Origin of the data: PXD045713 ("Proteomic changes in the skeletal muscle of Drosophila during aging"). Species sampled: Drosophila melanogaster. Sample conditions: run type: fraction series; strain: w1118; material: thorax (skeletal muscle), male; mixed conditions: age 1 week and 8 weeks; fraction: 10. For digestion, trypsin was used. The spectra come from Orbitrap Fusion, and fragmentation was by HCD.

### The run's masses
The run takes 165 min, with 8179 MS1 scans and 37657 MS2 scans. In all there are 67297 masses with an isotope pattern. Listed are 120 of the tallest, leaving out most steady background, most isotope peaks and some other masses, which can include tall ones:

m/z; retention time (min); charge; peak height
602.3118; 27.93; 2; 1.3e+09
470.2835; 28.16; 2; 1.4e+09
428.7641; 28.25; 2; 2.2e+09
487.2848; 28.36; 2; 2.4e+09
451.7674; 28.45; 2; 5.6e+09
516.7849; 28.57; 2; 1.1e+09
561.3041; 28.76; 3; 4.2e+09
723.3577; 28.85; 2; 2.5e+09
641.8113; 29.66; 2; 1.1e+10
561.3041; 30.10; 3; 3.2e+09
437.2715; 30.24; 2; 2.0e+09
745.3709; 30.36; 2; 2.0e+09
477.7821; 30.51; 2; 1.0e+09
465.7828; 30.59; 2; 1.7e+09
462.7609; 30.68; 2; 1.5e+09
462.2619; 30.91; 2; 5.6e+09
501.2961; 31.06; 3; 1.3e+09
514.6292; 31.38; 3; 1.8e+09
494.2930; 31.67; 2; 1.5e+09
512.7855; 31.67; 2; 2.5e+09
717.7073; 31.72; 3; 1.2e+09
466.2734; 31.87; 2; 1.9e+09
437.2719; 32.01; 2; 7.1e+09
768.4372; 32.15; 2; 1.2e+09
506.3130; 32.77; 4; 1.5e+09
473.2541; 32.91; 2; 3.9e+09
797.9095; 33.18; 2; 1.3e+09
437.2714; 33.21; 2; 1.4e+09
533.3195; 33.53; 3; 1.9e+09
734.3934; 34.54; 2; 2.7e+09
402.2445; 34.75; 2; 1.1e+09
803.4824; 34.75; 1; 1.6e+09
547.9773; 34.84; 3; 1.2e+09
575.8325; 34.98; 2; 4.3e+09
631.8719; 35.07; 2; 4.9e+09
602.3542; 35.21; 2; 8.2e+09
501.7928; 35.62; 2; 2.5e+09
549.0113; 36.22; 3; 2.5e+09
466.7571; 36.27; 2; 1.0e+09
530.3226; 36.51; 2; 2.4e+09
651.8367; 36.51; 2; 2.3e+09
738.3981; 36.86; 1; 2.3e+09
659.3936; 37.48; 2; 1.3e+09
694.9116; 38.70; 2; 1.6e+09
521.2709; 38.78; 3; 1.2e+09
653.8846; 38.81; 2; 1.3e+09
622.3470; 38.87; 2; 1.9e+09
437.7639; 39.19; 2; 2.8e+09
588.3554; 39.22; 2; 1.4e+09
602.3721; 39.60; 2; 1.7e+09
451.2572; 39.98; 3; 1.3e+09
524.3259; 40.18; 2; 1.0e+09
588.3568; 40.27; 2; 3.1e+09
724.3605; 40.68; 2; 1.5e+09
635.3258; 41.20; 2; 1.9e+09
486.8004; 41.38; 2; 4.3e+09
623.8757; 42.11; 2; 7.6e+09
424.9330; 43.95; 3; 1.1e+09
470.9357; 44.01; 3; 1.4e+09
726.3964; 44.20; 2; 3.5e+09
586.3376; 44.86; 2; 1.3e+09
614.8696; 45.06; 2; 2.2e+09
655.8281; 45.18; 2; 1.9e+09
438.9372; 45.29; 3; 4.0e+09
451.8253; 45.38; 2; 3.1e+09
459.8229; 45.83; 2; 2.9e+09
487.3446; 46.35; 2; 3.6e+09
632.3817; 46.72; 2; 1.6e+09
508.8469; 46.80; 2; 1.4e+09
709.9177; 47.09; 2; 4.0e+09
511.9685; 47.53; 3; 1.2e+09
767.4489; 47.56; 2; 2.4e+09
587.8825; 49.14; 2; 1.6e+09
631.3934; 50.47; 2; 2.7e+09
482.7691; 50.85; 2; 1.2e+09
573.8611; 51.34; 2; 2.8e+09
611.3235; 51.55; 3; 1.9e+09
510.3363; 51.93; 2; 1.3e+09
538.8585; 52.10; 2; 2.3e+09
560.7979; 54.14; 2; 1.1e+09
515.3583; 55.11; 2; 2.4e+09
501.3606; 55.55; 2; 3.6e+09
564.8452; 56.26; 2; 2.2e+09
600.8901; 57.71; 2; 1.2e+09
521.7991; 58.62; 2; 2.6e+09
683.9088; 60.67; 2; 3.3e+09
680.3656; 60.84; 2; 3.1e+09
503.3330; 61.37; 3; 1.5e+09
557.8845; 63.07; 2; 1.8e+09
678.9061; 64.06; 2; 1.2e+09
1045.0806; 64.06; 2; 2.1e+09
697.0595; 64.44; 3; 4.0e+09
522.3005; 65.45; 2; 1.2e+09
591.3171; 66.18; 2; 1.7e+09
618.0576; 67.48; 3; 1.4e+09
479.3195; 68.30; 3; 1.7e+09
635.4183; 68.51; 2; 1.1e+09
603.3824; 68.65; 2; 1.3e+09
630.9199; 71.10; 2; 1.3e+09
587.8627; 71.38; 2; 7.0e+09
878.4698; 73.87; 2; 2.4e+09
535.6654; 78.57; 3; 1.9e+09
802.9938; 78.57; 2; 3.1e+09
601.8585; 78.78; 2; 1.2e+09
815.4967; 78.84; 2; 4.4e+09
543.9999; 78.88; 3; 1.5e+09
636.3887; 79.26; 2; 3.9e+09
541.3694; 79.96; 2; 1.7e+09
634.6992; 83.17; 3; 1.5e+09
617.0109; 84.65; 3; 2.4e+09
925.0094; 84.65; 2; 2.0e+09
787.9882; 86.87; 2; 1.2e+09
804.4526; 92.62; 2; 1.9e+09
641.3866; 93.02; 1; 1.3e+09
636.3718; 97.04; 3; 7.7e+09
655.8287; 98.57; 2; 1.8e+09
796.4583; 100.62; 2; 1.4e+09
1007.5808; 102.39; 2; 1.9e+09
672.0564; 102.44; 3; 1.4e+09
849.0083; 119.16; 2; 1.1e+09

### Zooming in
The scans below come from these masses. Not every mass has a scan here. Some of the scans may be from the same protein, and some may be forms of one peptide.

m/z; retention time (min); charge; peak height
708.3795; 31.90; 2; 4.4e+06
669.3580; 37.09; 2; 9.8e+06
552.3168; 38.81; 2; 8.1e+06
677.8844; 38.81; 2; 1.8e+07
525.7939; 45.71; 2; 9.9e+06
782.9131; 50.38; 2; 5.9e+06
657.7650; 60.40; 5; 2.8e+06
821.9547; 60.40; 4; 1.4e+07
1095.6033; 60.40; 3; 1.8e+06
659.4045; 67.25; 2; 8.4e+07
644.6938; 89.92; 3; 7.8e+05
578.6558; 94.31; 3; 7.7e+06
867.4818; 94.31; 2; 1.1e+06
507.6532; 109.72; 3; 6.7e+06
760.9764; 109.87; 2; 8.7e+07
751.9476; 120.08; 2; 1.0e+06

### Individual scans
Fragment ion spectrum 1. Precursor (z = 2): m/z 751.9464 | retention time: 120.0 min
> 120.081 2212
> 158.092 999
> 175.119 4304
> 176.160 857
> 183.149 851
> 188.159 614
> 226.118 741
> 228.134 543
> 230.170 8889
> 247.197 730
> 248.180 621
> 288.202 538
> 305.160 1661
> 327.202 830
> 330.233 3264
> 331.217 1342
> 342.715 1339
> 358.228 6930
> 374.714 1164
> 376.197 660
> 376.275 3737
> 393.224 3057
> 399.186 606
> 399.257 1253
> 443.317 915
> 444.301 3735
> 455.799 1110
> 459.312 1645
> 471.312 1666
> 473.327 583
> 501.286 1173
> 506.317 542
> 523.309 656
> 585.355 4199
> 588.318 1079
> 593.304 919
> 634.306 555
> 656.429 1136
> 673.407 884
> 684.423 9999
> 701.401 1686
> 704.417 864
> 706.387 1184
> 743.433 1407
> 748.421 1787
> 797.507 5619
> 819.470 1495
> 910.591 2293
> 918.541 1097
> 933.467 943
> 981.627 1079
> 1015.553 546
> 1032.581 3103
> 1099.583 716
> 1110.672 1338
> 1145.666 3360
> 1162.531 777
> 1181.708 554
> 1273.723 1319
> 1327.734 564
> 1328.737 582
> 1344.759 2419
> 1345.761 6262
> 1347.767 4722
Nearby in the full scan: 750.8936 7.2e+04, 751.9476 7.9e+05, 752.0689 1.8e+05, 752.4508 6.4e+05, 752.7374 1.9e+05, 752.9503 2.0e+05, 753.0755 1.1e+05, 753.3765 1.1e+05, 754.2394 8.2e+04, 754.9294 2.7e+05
Best hit: [+229.1629]-QINVLLAEAFR (almost certain, 99%)
From: LD44506p (Tbc1d22, Q95RC5)
Peak identities: 120.08 -> Imm-F, 158.09 -> y1-17, 175.12 -> y1, 228.13 -> int. IN, 230.17 -> cleaved tag, 305.16 -> y2-17, 327.20 -> int. INV, 330.23 -> a1, 358.23 -> b1, 376.20 -> y3-17, 393.22 -> y3, 443.32 -> a2, 471.31 -> b2, 585.36 -> b3, 593.30 -> y5, 656.43 -> a4, 684.42 -> b4, 706.39 -> y6, 743.43 -> precursor-17^2+, 797.51 -> b5, 819.47 -> y7, 910.59 -> b6, 918.54 -> y8, 981.63 -> b7, 1015.55 -> y9-17, 1032.58 -> y9, 1110.67 -> b8, 1145.67 -> y10, 1181.71 -> b9

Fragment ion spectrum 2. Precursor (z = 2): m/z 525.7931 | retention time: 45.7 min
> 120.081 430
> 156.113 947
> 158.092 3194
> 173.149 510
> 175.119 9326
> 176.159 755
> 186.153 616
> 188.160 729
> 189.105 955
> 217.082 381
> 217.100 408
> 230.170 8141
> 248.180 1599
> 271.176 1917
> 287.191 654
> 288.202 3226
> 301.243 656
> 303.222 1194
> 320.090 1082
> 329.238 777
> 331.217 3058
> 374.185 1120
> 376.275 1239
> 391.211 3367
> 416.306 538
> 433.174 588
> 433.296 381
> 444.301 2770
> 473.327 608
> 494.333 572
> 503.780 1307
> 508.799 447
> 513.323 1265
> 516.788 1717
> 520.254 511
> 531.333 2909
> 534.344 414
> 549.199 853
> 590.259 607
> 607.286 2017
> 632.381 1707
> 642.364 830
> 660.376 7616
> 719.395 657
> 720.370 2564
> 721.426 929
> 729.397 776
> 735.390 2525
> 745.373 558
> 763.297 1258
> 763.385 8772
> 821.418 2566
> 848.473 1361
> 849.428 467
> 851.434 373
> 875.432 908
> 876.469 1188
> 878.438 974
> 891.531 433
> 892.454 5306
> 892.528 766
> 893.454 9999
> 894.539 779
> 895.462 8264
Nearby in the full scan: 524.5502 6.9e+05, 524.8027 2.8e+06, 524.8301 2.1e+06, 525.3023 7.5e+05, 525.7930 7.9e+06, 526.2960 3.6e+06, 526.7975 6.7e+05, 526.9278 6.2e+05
Best hit: [+229.1629]-TLSECLR (highly likely, 90%)
From: Proline dehydrogenase 1, mitochondrial (slgA, Q04499)
Peak identities: 158.09 -> y1-17, 175.12 -> y1, 189.11 -> int. CL-28, 217.08 -> int. SE, 217.10 -> int. CL, 230.17 -> cleaved tag, 271.18 -> y2-17, 288.20 -> y2, 303.22 -> a1, 320.09 -> int. SEC, 331.22 -> b1, 374.19 -> y3-17, 391.21 -> y3, 416.31 -> a2, 433.17 -> int. LSEC, 444.30 -> b2, 513.32 -> b3-18, 516.79 -> precursor-18^2+, 520.25 -> y4, 531.33 -> b3, 590.26 -> y5-17, 607.29 -> y5, 632.38 -> a4, 642.36 -> b4-18, 660.38 -> b4, 720.37 -> y6, 735.39 -> a5, 745.37 -> b5-18, 763.39 -> b5, 848.47 -> a6, 876.47 -> b6

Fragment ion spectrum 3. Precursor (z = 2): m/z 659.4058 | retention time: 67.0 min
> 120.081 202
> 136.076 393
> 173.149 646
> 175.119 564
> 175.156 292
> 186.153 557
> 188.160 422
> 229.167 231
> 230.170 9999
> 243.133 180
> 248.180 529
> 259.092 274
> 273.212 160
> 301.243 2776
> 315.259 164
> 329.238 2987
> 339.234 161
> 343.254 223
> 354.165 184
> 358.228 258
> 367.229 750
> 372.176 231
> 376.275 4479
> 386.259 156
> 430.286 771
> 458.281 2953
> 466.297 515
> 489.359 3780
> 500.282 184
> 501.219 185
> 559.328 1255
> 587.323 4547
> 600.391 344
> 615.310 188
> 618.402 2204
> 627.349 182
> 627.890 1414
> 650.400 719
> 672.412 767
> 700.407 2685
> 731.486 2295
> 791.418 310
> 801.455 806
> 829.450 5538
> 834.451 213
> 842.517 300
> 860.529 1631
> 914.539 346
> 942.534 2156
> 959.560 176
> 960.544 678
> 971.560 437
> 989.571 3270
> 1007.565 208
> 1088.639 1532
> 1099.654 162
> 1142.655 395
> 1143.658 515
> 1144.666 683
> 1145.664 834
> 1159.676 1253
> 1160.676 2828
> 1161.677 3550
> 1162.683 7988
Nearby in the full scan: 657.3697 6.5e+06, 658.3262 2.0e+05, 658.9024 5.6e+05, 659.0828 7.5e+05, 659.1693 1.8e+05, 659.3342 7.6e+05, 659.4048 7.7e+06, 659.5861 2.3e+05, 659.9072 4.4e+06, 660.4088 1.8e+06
Best hit: [+229.1629]-VEELELK[+229.1629] (almost certain, 99%)
From: Glycogen-binding subunit 76A (Gbs-76A, Q9VVY3)
Peak identities: 230.17 -> cleaved tag, 243.13 -> int. EL, 259.09 -> int. EE, 301.24 -> a1, 329.24 -> b1, 354.17 -> int. EEL-18, 372.18 -> int. EEL, 376.28 -> y1, 430.29 -> a2, 458.28 -> b2, 489.36 -> y2, 501.22 -> int. EELE, 559.33 -> a3, 587.32 -> b3, 600.39 -> y3-18, 618.40 -> y3, 650.40 -> precursor-18^2+, 672.41 -> a4, 700.41 -> b4, 731.49 -> y4, 801.46 -> a5, 829.45 -> b5, 842.52 -> y5-18, 860.53 -> y5, 914.54 -> a6, 942.53 -> b6, 971.56 -> y6-18, 989.57 -> y6

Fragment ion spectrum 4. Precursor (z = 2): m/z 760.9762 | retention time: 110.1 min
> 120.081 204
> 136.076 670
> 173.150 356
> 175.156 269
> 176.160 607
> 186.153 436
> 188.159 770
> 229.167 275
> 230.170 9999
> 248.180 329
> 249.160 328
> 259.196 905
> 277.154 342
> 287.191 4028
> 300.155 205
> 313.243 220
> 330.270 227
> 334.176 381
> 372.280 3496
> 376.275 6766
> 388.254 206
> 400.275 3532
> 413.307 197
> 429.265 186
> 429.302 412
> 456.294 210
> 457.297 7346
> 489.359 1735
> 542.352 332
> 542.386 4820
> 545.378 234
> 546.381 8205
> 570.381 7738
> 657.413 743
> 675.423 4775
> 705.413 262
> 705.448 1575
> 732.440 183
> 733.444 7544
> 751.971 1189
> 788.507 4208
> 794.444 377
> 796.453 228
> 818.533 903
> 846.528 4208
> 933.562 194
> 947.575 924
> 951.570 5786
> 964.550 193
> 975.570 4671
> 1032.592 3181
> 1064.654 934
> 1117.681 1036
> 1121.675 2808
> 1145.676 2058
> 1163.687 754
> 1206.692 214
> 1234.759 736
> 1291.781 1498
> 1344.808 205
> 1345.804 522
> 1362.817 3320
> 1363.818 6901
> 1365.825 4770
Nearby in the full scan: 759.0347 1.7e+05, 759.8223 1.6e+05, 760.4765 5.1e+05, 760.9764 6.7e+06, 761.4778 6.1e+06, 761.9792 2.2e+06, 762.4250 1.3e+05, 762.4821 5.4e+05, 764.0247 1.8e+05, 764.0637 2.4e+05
Best hit: [+229.1629]-GLGIYLEGLK[+229.1629] (almost certain, 99%)
From: Enoyl-CoA delta isomerase 1, mitochondrial (Dmel\CG4598, Q9VL68)
Peak identities: 136.08 -> Imm-Y, 230.17 -> cleaved tag, 249.16 -> int. IY-28, 259.20 -> a1, 277.15 -> int. IY, 287.19 -> b1, 300.16 -> int. LEG, 334.18 -> int. GIY, 372.28 -> a2, 376.28 -> y1, 400.28 -> b2, 429.30 -> a3, 457.30 -> b3, 489.36 -> y2, 542.39 -> a4, 546.38 -> y3, 570.38 -> b4, 657.41 -> y4-18, 675.42 -> y4, 705.45 -> a5, 733.44 -> b5, 751.97 -> precursor-18^2+, 788.51 -> y5, 818.53 -> a6, 846.53 -> b6, 933.56 -> y6-18, 947.58 -> a7, 951.57 -> y6, 975.57 -> b7, 1032.59 -> b8, 1064.65 -> y7, 1117.68 -> a9, 1121.68 -> y8, 1145.68 -> b9, 1234.76 -> y9

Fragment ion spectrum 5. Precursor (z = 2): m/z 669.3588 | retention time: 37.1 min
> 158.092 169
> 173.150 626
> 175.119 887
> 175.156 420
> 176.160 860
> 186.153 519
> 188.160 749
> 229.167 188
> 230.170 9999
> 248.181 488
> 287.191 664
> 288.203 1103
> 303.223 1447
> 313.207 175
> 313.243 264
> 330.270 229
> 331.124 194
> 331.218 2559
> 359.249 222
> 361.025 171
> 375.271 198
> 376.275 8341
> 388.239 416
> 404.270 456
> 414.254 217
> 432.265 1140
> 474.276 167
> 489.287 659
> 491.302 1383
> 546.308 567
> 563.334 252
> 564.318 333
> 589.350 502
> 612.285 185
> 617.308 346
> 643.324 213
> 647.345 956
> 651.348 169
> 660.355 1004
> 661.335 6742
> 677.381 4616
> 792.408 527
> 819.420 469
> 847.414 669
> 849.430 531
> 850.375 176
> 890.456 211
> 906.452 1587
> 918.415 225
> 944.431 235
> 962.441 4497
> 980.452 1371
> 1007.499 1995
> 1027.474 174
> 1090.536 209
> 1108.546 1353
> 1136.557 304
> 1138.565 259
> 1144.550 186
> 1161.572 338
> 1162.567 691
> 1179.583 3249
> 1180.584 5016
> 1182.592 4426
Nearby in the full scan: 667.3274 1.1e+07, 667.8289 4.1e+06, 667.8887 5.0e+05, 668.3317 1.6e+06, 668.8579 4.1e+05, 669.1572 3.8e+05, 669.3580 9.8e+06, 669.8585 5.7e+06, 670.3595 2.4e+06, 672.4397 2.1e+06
Best hit: [+229.1629]-TTGGDWDK[+229.1629] (almost certain, 99%)
From: Xylulose kinase (Dmel\CG3534, Q9VEQ0)
Peak identities: 230.17 -> cleaved tag, 303.22 -> a1, 331.12 -> int. TGGD, 331.22 -> b1, 359.25 -> y1-17, 376.28 -> y1, 404.27 -> a2, 414.25 -> b2-18, 432.27 -> b2, 474.28 -> y2-17, 489.29 -> b3, 491.30 -> y2, 546.31 -> b4, 643.32 -> b5-18, 660.36 -> precursor-18^2+, 661.34 -> b5, 677.38 -> y3, 792.41 -> y4, 819.42 -> a6, 847.41 -> b6, 849.43 -> y5, 906.45 -> y6, 944.43 -> b7-18, 962.44 -> b7, 1007.50 -> y7

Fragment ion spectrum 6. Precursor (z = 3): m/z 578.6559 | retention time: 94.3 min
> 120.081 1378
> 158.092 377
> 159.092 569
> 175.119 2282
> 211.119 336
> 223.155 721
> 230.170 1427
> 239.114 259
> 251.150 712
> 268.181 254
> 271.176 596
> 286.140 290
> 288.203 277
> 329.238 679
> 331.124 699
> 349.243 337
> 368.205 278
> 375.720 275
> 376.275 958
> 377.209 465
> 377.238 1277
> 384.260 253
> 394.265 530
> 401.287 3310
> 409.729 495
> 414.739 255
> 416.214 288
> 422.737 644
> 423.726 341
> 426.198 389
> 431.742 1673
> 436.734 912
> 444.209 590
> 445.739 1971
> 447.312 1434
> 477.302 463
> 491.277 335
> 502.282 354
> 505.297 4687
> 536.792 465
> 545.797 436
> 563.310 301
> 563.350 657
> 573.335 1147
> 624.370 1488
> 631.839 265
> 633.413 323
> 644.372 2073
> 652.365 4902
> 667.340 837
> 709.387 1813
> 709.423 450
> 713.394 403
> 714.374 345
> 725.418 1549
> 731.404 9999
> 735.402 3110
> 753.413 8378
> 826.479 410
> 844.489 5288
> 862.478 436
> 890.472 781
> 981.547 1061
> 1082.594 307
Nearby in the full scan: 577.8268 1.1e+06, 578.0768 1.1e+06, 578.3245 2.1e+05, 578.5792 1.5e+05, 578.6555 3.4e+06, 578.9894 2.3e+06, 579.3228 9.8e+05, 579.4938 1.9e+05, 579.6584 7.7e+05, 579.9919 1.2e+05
Best hit: [+229.1629]-FQFTHLSAGDLLR (almost certain, 99%)
From: adenylate kinase (Cmpk, Q8IGD0)
Peak identities: 120.08 -> Imm-F, 158.09 -> y1-17, 175.12 -> y1, 211.12 -> int. TH-28, 223.16 -> int. HL-28, 230.17 -> cleaved tag, 239.11 -> int. TH, 251.15 -> int. HL, 271.18 -> y2-17, 286.14 -> int. GDL, 288.20 -> y2, 331.12 -> int. SAGD, 349.24 -> a1, 377.24 -> b1, 384.26 -> y3-17, 401.29 -> y3, 436.73 -> b5-18^2+, 445.74 -> b5^2+, 477.30 -> a2, 491.28 -> y9^2+, 502.28 -> b6^2+, 505.30 -> b2, 536.79 -> b7-18^2+, 545.80 -> b7^2+, 573.34 -> y5, 624.37 -> a3, 644.37 -> y6, 652.37 -> b3, 667.34 -> b10^2+, 713.39 -> y7-18, 714.37 -> y7-17, 725.42 -> a4, 731.40 -> y7, 735.40 -> b4-18, 753.41 -> b4, 826.48 -> y8-18, 844.49 -> y8, 862.48 -> a5, 890.47 -> b5, 981.55 -> y9, 1082.59 -> y10

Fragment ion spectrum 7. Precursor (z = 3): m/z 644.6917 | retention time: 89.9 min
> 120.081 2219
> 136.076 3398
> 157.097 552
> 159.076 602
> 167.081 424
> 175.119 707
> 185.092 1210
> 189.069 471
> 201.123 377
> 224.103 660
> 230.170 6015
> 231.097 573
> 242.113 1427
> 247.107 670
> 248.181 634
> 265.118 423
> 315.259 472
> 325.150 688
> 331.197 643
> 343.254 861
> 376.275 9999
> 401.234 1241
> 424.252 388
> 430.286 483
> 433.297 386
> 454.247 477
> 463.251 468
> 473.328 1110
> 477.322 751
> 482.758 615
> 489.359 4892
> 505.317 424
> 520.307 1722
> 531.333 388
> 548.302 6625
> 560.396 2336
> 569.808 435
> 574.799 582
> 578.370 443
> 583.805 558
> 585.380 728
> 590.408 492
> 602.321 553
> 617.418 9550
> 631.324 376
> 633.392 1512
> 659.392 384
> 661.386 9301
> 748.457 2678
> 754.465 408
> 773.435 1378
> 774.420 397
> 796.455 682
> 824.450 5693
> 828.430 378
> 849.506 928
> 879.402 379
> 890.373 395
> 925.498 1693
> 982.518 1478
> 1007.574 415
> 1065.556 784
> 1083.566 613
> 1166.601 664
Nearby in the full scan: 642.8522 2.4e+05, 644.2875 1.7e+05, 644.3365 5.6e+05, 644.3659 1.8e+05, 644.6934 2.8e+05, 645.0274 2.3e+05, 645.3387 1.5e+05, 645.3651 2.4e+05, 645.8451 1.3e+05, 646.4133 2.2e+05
Best hit: [+229.1629]-GNFIYTGTTMGALK[+229.1629] (almost certain, 99%)
From: LD47540p (l(2)k09848, Q7K4B2)
Peak identities: 120.08 -> Imm-F, 136.08 -> Imm-Y, 159.08 -> int. TG, 189.07 -> int. MG, 230.17 -> cleaved tag, 247.11 -> int. YT-18, 265.12 -> int. YT, 376.28 -> y1, 401.23 -> b2, 489.36 -> y2, 520.31 -> a3, 548.30 -> b3, 560.40 -> y3, 617.42 -> y4, 633.39 -> a4, 661.39 -> b4, 748.46 -> y5, 796.46 -> a5, 824.45 -> b5, 849.51 -> y6, 925.50 -> b6, 982.52 -> b7, 1007.57 -> y8, 1065.56 -> b8-18, 1083.57 -> b8, 1166.60 -> b9-18

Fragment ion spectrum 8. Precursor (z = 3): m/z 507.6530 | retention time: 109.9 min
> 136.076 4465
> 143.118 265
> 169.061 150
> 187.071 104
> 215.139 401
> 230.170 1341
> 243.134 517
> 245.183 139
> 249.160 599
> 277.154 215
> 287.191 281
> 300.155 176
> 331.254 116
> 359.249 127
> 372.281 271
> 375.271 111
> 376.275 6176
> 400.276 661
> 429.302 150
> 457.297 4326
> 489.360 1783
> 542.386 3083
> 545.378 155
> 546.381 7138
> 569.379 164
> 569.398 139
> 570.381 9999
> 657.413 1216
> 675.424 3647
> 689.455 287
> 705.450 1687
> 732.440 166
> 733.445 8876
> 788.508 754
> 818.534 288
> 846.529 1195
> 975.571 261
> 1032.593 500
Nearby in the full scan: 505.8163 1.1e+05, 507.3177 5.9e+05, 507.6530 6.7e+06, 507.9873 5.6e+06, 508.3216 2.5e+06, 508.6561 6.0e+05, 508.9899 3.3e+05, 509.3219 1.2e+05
The same neutral mass as scan 4, in a different charge state and at about the same time. The peaks in common include that scan's b6, b7, b8, y1, y2, y3, y4 and y5.
Best hit: [+229.1629]-GLGIYLEGLK[+229.1629] (almost certain, 99%)
From: Enoyl-CoA delta isomerase 1, mitochondrial (Dmel\CG4598, Q9VL68)
Peak identities: 136.08 -> Imm-Y, 169.06 -> int. EG-18, 187.07 -> int. EG, 215.14 -> int. LE-28, 230.17 -> cleaved tag, 243.13 -> int. LE, 245.18 -> y2^2+, 249.16 -> int. IY-28, 277.15 -> int. IY, 287.19 -> b1, 300.16 -> int. LEG, 359.25 -> y1-17, 372.28 -> a2, 376.28 -> y1, 400.28 -> b2, 429.30 -> a3, 457.30 -> b3, 489.36 -> y2, 542.39 -> a4, 546.38 -> y3, 570.38 -> b4, 657.41 -> y4-18, 675.42 -> y4, 705.45 -> a5, 733.45 -> b5, 788.51 -> y5, 818.53 -> a6, 846.53 -> b6, 975.57 -> b7, 1032.59 -> b8

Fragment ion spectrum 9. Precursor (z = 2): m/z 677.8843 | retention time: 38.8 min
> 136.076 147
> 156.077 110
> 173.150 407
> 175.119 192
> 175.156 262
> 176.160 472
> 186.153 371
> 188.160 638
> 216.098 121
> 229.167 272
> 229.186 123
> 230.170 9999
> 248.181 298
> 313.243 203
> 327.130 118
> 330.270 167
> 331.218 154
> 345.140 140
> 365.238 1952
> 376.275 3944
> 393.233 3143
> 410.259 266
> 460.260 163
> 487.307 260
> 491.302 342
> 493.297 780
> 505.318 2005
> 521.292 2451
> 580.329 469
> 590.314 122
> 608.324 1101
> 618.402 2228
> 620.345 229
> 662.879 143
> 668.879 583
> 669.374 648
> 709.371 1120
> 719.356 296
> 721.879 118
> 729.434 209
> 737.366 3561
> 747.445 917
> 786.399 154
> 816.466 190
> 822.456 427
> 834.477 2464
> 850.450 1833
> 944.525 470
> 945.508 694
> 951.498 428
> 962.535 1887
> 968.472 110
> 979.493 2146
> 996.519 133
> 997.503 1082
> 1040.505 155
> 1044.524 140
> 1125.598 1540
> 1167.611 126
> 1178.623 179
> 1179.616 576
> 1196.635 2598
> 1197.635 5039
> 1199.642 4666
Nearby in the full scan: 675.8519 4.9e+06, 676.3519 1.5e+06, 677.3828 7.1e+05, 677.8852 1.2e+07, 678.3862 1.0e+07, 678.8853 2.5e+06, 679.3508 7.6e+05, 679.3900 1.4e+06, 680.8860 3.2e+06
Best hit: [+229.1629]-YQSELEK[+229.1629] (almost certain, 99%)
From: 1-phosphatidylinositol 4,5-bisphosphate phosphodiesterase classes I and II (Plc21C, P25455)
Peak identities: 136.08 -> Imm-Y, 216.10 -> int. QS, 230.17 -> cleaved tag, 327.13 -> int. QSE-18, 345.14 -> int. QSE, 365.24 -> a1, 376.28 -> y1, 393.23 -> b1, 487.31 -> y2-18, 493.30 -> a2, 505.32 -> y2, 521.29 -> b2, 580.33 -> a3, 590.31 -> b3-18, 608.32 -> b3, 618.40 -> y3, 668.88 -> precursor-18^2+, 669.37 -> precursor-17^2+, 709.37 -> a4, 719.36 -> b4-18, 729.43 -> y4-18, 737.37 -> b4, 747.45 -> y4, 816.47 -> y5-18, 822.46 -> a5, 834.48 -> y5, 850.45 -> b5, 944.53 -> y6-18, 945.51 -> y6-17, 951.50 -> a6, 962.54 -> y6, 979.49 -> b6

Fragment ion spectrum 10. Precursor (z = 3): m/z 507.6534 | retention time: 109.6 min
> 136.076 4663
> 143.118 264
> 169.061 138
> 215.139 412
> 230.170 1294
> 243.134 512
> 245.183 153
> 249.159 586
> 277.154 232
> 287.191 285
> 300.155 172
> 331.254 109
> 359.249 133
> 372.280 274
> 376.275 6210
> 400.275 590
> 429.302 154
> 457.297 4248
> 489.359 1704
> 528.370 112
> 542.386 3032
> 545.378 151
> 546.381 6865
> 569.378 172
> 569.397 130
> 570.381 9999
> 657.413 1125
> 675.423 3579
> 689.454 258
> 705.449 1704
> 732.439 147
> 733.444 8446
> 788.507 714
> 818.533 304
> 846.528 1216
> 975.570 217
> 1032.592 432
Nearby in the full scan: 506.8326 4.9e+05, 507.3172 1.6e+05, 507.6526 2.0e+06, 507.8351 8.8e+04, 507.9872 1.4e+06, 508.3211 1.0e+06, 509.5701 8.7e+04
The same neutral mass as scan 4, at another charge and at about the same time. The peaks in common include scan 4's b6, b7, b8, y1, y2, y3, y4 and y5.
Best hit: [+229.1629]-GLGIYLEGLK[+229.1629] (almost certain, 99%)
From: Enoyl-CoA delta isomerase 1, mitochondrial (Dmel\CG4598, Q9VL68)
Peak identities: 136.08 -> Imm-Y, 215.14 -> int. LE-28, 230.17 -> cleaved tag, 243.13 -> int. LE, 245.18 -> y2^2+, 249.16 -> int. IY-28, 277.15 -> int. IY, 287.19 -> b1, 300.16 -> int. LEG, 359.25 -> y1-17, 372.28 -> a2, 376.28 -> y1, 400.28 -> b2, 429.30 -> a3, 457.30 -> b3, 489.36 -> y2, 528.37 -> y3-18, 542.39 -> a4, 546.38 -> y3, 570.38 -> b4, 657.41 -> y4-18, 675.42 -> y4, 705.45 -> a5, 733.44 -> b5, 788.51 -> y5, 818.53 -> a6, 846.53 -> b6, 975.57 -> b7, 1032.59 -> b8

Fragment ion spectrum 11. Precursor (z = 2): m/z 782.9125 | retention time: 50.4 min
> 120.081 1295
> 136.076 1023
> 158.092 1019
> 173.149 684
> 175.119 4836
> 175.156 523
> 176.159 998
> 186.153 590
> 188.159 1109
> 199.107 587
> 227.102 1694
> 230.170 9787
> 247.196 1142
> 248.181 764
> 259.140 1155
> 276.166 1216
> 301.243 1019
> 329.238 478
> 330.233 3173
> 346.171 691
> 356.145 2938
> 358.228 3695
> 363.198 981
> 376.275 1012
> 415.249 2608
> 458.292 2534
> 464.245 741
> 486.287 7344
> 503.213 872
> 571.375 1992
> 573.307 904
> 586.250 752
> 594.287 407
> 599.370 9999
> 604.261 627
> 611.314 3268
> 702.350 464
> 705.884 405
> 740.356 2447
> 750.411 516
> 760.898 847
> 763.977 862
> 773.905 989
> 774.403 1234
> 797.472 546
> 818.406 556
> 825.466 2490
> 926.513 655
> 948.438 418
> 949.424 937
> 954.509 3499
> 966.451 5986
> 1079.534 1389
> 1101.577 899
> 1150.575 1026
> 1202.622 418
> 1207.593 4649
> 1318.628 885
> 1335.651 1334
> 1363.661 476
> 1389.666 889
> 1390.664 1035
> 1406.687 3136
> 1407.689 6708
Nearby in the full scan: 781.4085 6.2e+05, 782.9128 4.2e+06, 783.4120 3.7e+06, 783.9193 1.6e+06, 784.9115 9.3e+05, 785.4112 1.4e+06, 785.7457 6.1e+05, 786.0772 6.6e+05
Best hit: [+229.1629]-QGALPEEFTSTR (almost certain, 99%)
From: LD36945p (Dmel\CG16812, Q9VK18)
Peak identities: 120.08 -> Imm-F, 158.09 -> y1-17, 175.12 -> y1, 199.11 -> int. PE-28, 227.10 -> int. PE, 230.17 -> cleaved tag, 259.14 -> y2-17, 276.17 -> y2, 330.23 -> a1, 346.17 -> y3-17, 356.15 -> int. PEE, 358.23 -> b1, 363.20 -> y3, 415.25 -> b2, 458.29 -> a3, 464.25 -> y4, 486.29 -> b3, 503.21 -> int. PEEF, 571.38 -> a4, 594.29 -> y5-17, 599.37 -> b4, 604.26 -> int. PEEFT, 611.31 -> y5, 740.36 -> y6, 773.91 -> precursor-18^2+, 774.40 -> precursor-17^2+, 797.47 -> a6, 825.47 -> b6, 926.51 -> a7, 948.44 -> y8-18, 949.42 -> y8-17, 954.51 -> b7, 966.45 -> y8, 1079.53 -> y9, 1101.58 -> b8, 1150.58 -> y10, 1202.62 -> b9, 1207.59 -> y11

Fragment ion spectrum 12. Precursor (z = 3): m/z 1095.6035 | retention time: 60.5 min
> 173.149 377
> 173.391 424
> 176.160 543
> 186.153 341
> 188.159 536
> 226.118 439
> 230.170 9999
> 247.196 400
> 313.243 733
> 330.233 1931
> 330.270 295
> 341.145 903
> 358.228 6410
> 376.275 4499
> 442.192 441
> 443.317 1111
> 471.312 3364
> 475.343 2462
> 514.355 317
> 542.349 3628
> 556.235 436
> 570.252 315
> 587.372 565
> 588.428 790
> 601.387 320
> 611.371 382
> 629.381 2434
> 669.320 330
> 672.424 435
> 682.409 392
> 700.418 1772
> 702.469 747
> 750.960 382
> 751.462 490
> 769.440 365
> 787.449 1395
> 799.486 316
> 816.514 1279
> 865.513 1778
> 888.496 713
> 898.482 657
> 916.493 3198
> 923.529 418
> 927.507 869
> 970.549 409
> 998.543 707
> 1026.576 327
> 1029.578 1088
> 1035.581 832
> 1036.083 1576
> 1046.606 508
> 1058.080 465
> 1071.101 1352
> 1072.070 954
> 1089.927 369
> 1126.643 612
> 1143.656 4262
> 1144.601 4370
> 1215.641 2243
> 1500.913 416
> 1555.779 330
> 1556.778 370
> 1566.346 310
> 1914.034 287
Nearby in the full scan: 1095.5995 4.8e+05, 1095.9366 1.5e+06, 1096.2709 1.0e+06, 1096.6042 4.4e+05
Best hit: [+229.1629]-QIASASEIDAPQDTQK[+229.1629]PTENNIVK[+229.1629] (almost certain, 99%)
From: RE33981p (anon-EST:Posey268, Q9W5T4)
Peak identities: 226.12 -> int. PQ, 230.17 -> cleaved tag, 330.23 -> a1, 341.15 -> int. PQD, 358.23 -> b1, 376.28 -> y1, 442.19 -> int. PQDT, 443.32 -> a2, 471.31 -> b2, 475.34 -> y2, 514.36 -> a3, 542.35 -> b3, 556.24 -> int. PTENN, 570.25 -> int. PQDTQ, 587.37 -> int. TQK[+229.1629], 588.43 -> y3, 601.39 -> a4, 611.37 -> b4-18, 629.38 -> b4, 669.32 -> int. PTENNI, 672.42 -> a5, 682.41 -> b5-18, 700.42 -> b5, 702.47 -> y4, 750.96 -> y9^2+, 751.46 -> y9^2+ iso1, 769.44 -> b6-18, 787.45 -> b6, 799.49 -> y5-17, 816.51 -> y5, 865.51 -> y11^2+, 888.50 -> a7, 898.48 -> b7-18, 916.49 -> b7, 927.51 -> int. PQDTQK[+229.1629], 1026.58 -> y14-18^2+, 1029.58 -> b8, 1035.58 -> y14^2+, 1036.08 -> y14^2+ iso1, 1046.61 -> y7, 1071.10 -> y15^2+, 1089.93 -> precursor-17^3+, 1143.66 -> y8, 1144.60 -> b9, 1215.64 -> b10, 1500.91 -> y9, 1555.78 -> b13, 1556.78 -> b13 iso1

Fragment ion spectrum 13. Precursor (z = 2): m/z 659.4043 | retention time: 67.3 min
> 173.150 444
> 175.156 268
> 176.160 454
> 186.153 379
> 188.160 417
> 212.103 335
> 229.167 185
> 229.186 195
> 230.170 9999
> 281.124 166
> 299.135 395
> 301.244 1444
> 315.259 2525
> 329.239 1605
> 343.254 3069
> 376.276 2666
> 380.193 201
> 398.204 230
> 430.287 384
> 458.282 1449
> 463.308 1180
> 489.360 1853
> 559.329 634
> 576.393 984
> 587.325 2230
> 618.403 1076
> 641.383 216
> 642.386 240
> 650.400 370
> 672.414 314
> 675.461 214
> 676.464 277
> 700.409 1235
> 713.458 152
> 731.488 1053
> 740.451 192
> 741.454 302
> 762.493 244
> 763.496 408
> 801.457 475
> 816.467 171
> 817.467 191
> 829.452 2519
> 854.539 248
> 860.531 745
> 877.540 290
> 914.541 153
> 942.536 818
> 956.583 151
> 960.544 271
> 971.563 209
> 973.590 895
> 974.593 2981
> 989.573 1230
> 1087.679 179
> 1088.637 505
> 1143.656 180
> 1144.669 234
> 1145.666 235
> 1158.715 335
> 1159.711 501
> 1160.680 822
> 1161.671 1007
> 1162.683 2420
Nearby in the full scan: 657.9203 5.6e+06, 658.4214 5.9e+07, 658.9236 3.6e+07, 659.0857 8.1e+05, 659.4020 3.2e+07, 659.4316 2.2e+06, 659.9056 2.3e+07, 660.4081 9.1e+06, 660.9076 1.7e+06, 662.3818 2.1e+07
The same precursor as scan 3 and at about the same time. Shared peaks include scan 3's b5, b6, y1, y2, y3, y4, y5 and y6.
Best hit: [+229.1629]-VEELELK[+229.1629] (almost certain, 99%)
From: Glycogen-binding subunit 76A (Gbs-76A, Q9VVY3)
Peak identities: 230.17 -> cleaved tag, 301.24 -> a1, 329.24 -> b1, 376.28 -> y1, 430.29 -> a2, 458.28 -> b2, 489.36 -> y2, 559.33 -> a3, 587.33 -> b3, 618.40 -> y3, 650.40 -> precursor-18^2+, 672.41 -> a4, 700.41 -> b4, 731.49 -> y4, 801.46 -> a5, 829.45 -> b5, 860.53 -> y5, 914.54 -> a6, 942.54 -> b6, 971.56 -> y6-18, 989.57 -> y6
Probably co-isolated: [+229.1629]-LPNSVLSK[+229.1629] [z=2] - 463.31 -> y2, 576.39 -> y3, 641.38 -> b4, 675.46 -> y4, 740.45 -> b5, 762.49 -> y5, 973.59 -> y7

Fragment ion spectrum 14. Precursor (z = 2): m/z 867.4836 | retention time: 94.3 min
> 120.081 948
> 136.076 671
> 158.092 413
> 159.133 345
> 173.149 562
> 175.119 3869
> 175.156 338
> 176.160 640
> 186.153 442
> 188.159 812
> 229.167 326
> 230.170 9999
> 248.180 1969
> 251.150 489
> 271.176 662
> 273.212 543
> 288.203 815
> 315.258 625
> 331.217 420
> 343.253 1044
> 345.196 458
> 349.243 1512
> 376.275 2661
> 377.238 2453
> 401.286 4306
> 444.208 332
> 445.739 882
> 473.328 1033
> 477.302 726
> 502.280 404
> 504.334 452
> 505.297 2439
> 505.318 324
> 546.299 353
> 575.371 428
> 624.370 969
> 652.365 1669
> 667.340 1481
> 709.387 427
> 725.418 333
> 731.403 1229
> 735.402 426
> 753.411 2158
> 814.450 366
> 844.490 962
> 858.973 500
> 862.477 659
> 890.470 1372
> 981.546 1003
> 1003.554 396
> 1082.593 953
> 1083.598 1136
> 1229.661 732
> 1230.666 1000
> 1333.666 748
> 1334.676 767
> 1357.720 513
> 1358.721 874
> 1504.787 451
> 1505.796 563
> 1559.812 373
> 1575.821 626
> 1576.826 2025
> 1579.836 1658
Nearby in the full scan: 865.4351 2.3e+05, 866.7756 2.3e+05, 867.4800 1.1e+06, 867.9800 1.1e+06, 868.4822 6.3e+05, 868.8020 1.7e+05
The same neutral mass as scan 6, in a different charge state and at about the same time. The peaks in common include that scan's b10^2+, y1, y2, y3, y7, y8, y9 and y10.
Best hit: [+229.1629]-FQFTHLSAGDLLR (almost certain, 99%)
From: adenylate kinase (Cmpk, Q8IGD0)
Peak identities: 120.08 -> Imm-F, 158.09 -> y1-17, 175.12 -> y1, 230.17 -> cleaved tag, 251.15 -> int. HL, 271.18 -> y2-17, 288.20 -> y2, 349.24 -> a1, 377.24 -> b1, 401.29 -> y3, 477.30 -> a2, 502.28 -> b6^2+, 505.30 -> b2, 624.37 -> a3, 652.37 -> b3, 667.34 -> b10^2+, 725.42 -> a4, 731.40 -> y7, 735.40 -> b4-18, 753.41 -> b4, 844.49 -> y8, 858.97 -> precursor-17^2+, 862.48 -> a5, 890.47 -> b5, 981.55 -> y9, 1003.55 -> b6, 1082.59 -> y10, 1083.60 -> y10 iso1, 1229.66 -> y11, 1230.67 -> y11 iso1, 1333.67 -> b10, 1334.68 -> b10 iso1, 1357.72 -> y12

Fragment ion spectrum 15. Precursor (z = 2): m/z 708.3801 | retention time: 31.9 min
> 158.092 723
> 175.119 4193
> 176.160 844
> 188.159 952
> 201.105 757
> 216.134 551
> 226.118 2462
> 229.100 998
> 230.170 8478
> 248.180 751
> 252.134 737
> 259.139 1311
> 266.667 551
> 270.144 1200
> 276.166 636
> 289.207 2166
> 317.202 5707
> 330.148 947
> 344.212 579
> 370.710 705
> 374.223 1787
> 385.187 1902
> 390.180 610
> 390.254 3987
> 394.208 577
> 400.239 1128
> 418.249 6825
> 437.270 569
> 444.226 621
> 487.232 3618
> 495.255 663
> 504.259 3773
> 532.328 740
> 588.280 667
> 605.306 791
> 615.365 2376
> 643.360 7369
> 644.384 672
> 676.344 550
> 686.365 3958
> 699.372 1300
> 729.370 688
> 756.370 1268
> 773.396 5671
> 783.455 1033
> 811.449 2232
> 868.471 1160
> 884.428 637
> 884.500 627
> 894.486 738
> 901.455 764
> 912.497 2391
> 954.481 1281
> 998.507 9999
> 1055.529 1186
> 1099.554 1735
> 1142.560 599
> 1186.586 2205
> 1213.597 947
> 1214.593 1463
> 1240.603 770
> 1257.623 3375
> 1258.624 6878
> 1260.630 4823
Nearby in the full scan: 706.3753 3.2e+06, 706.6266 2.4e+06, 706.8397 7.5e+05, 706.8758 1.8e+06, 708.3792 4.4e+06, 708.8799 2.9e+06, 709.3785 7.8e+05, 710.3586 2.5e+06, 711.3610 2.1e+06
Best hit: [+229.1629]-STPQPATPMTR (almost certain, 99%)
From: Tyrosine-protein kinase Fer (FER, P18106)
Peak identities: 158.09 -> y1-17, 175.12 -> y1, 201.11 -> int. PM-28, 226.12 -> int. PQ, 229.10 -> int. PM, 230.17 -> cleaved tag, 252.13 -> int. PAT-18, 259.14 -> y2-17, 270.14 -> int. PAT, 276.17 -> y2, 289.21 -> a1, 317.20 -> b1, 330.15 -> int. TPM, 390.18 -> y3-17, 390.25 -> a2, 394.21 -> int. PQPA, 400.24 -> b2-18, 418.25 -> b2, 487.23 -> y4-17, 495.26 -> int. PQPAT, 504.26 -> y4, 588.28 -> y5-17, 605.31 -> y5, 615.37 -> a4, 643.36 -> b4, 676.34 -> y6, 699.37 -> precursor-18^2+, 756.37 -> y7-17, 773.40 -> y7, 783.46 -> a6, 811.45 -> b6, 884.43 -> y8-17, 884.50 -> a7, 894.49 -> b7-18, 901.46 -> y8, 912.50 -> b7, 998.51 -> y9, 1099.55 -> y10

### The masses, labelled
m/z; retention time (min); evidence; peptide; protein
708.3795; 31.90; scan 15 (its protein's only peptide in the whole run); [+229.1629]-STPQPATPMTR; FER (rests on one peptide)
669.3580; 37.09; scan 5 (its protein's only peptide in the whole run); [+229.1629]-TTGGDWDK[+229.1629]; Xylulose kinase (Q9VEQ0) (rests on one peptide)
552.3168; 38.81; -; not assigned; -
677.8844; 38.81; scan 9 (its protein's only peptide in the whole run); [+229.1629]-YQSELEK[+229.1629]; Plc21C (rests on one peptide)
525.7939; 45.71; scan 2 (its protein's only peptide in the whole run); [+229.1629]-TLSECLR; slgA (rests on one peptide)
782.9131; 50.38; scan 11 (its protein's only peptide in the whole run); [+229.1629]-QGALPEEFTSTR; LD36945p (Q9VK18) (rests on one peptide)
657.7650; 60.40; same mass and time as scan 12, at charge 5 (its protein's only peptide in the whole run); [+229.1629]-QIASASEIDAPQDTQK[+229.1629]PTENNIVK[+229.1629]; anon-EST:Posey268 (rests on one peptide)
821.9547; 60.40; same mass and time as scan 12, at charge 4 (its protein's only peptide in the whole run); [+229.1629]-QIASASEIDAPQDTQK[+229.1629]PTENNIVK[+229.1629]; anon-EST:Posey268 (rests on one peptide)
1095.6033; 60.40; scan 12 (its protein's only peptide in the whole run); [+229.1629]-QIASASEIDAPQDTQK[+229.1629]PTENNIVK[+229.1629]; anon-EST:Posey268 (rests on one peptide)
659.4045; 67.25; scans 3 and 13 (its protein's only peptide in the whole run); [+229.1629]-VEELELK[+229.1629]; Gbs-76A (rests on one peptide)
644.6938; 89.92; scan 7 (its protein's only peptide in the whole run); [+229.1629]-GNFIYTGTTMGALK[+229.1629]; LD47540p (Q7K4B2) (rests on one peptide)
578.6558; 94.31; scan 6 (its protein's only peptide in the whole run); [+229.1629]-FQFTHLSAGDLLR; Cmpk (rests on one peptide)
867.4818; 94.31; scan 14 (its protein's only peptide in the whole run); [+229.1629]-FQFTHLSAGDLLR; Cmpk (rests on one peptide)
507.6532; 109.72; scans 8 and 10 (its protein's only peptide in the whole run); [+229.1629]-GLGIYLEGLK[+229.1629]; Enoyl-CoA delta isomerase 1, mitochondrial (Q9VL68) (rests on one peptide)
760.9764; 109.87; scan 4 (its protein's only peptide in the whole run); [+229.1629]-GLGIYLEGLK[+229.1629]; Enoyl-CoA delta isomerase 1, mitochondrial (Q9VL68) (rests on one peptide)
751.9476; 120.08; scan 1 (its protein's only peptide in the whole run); [+229.1629]-QINVLLAEAFR; Tbc1d22 (rests on one peptide)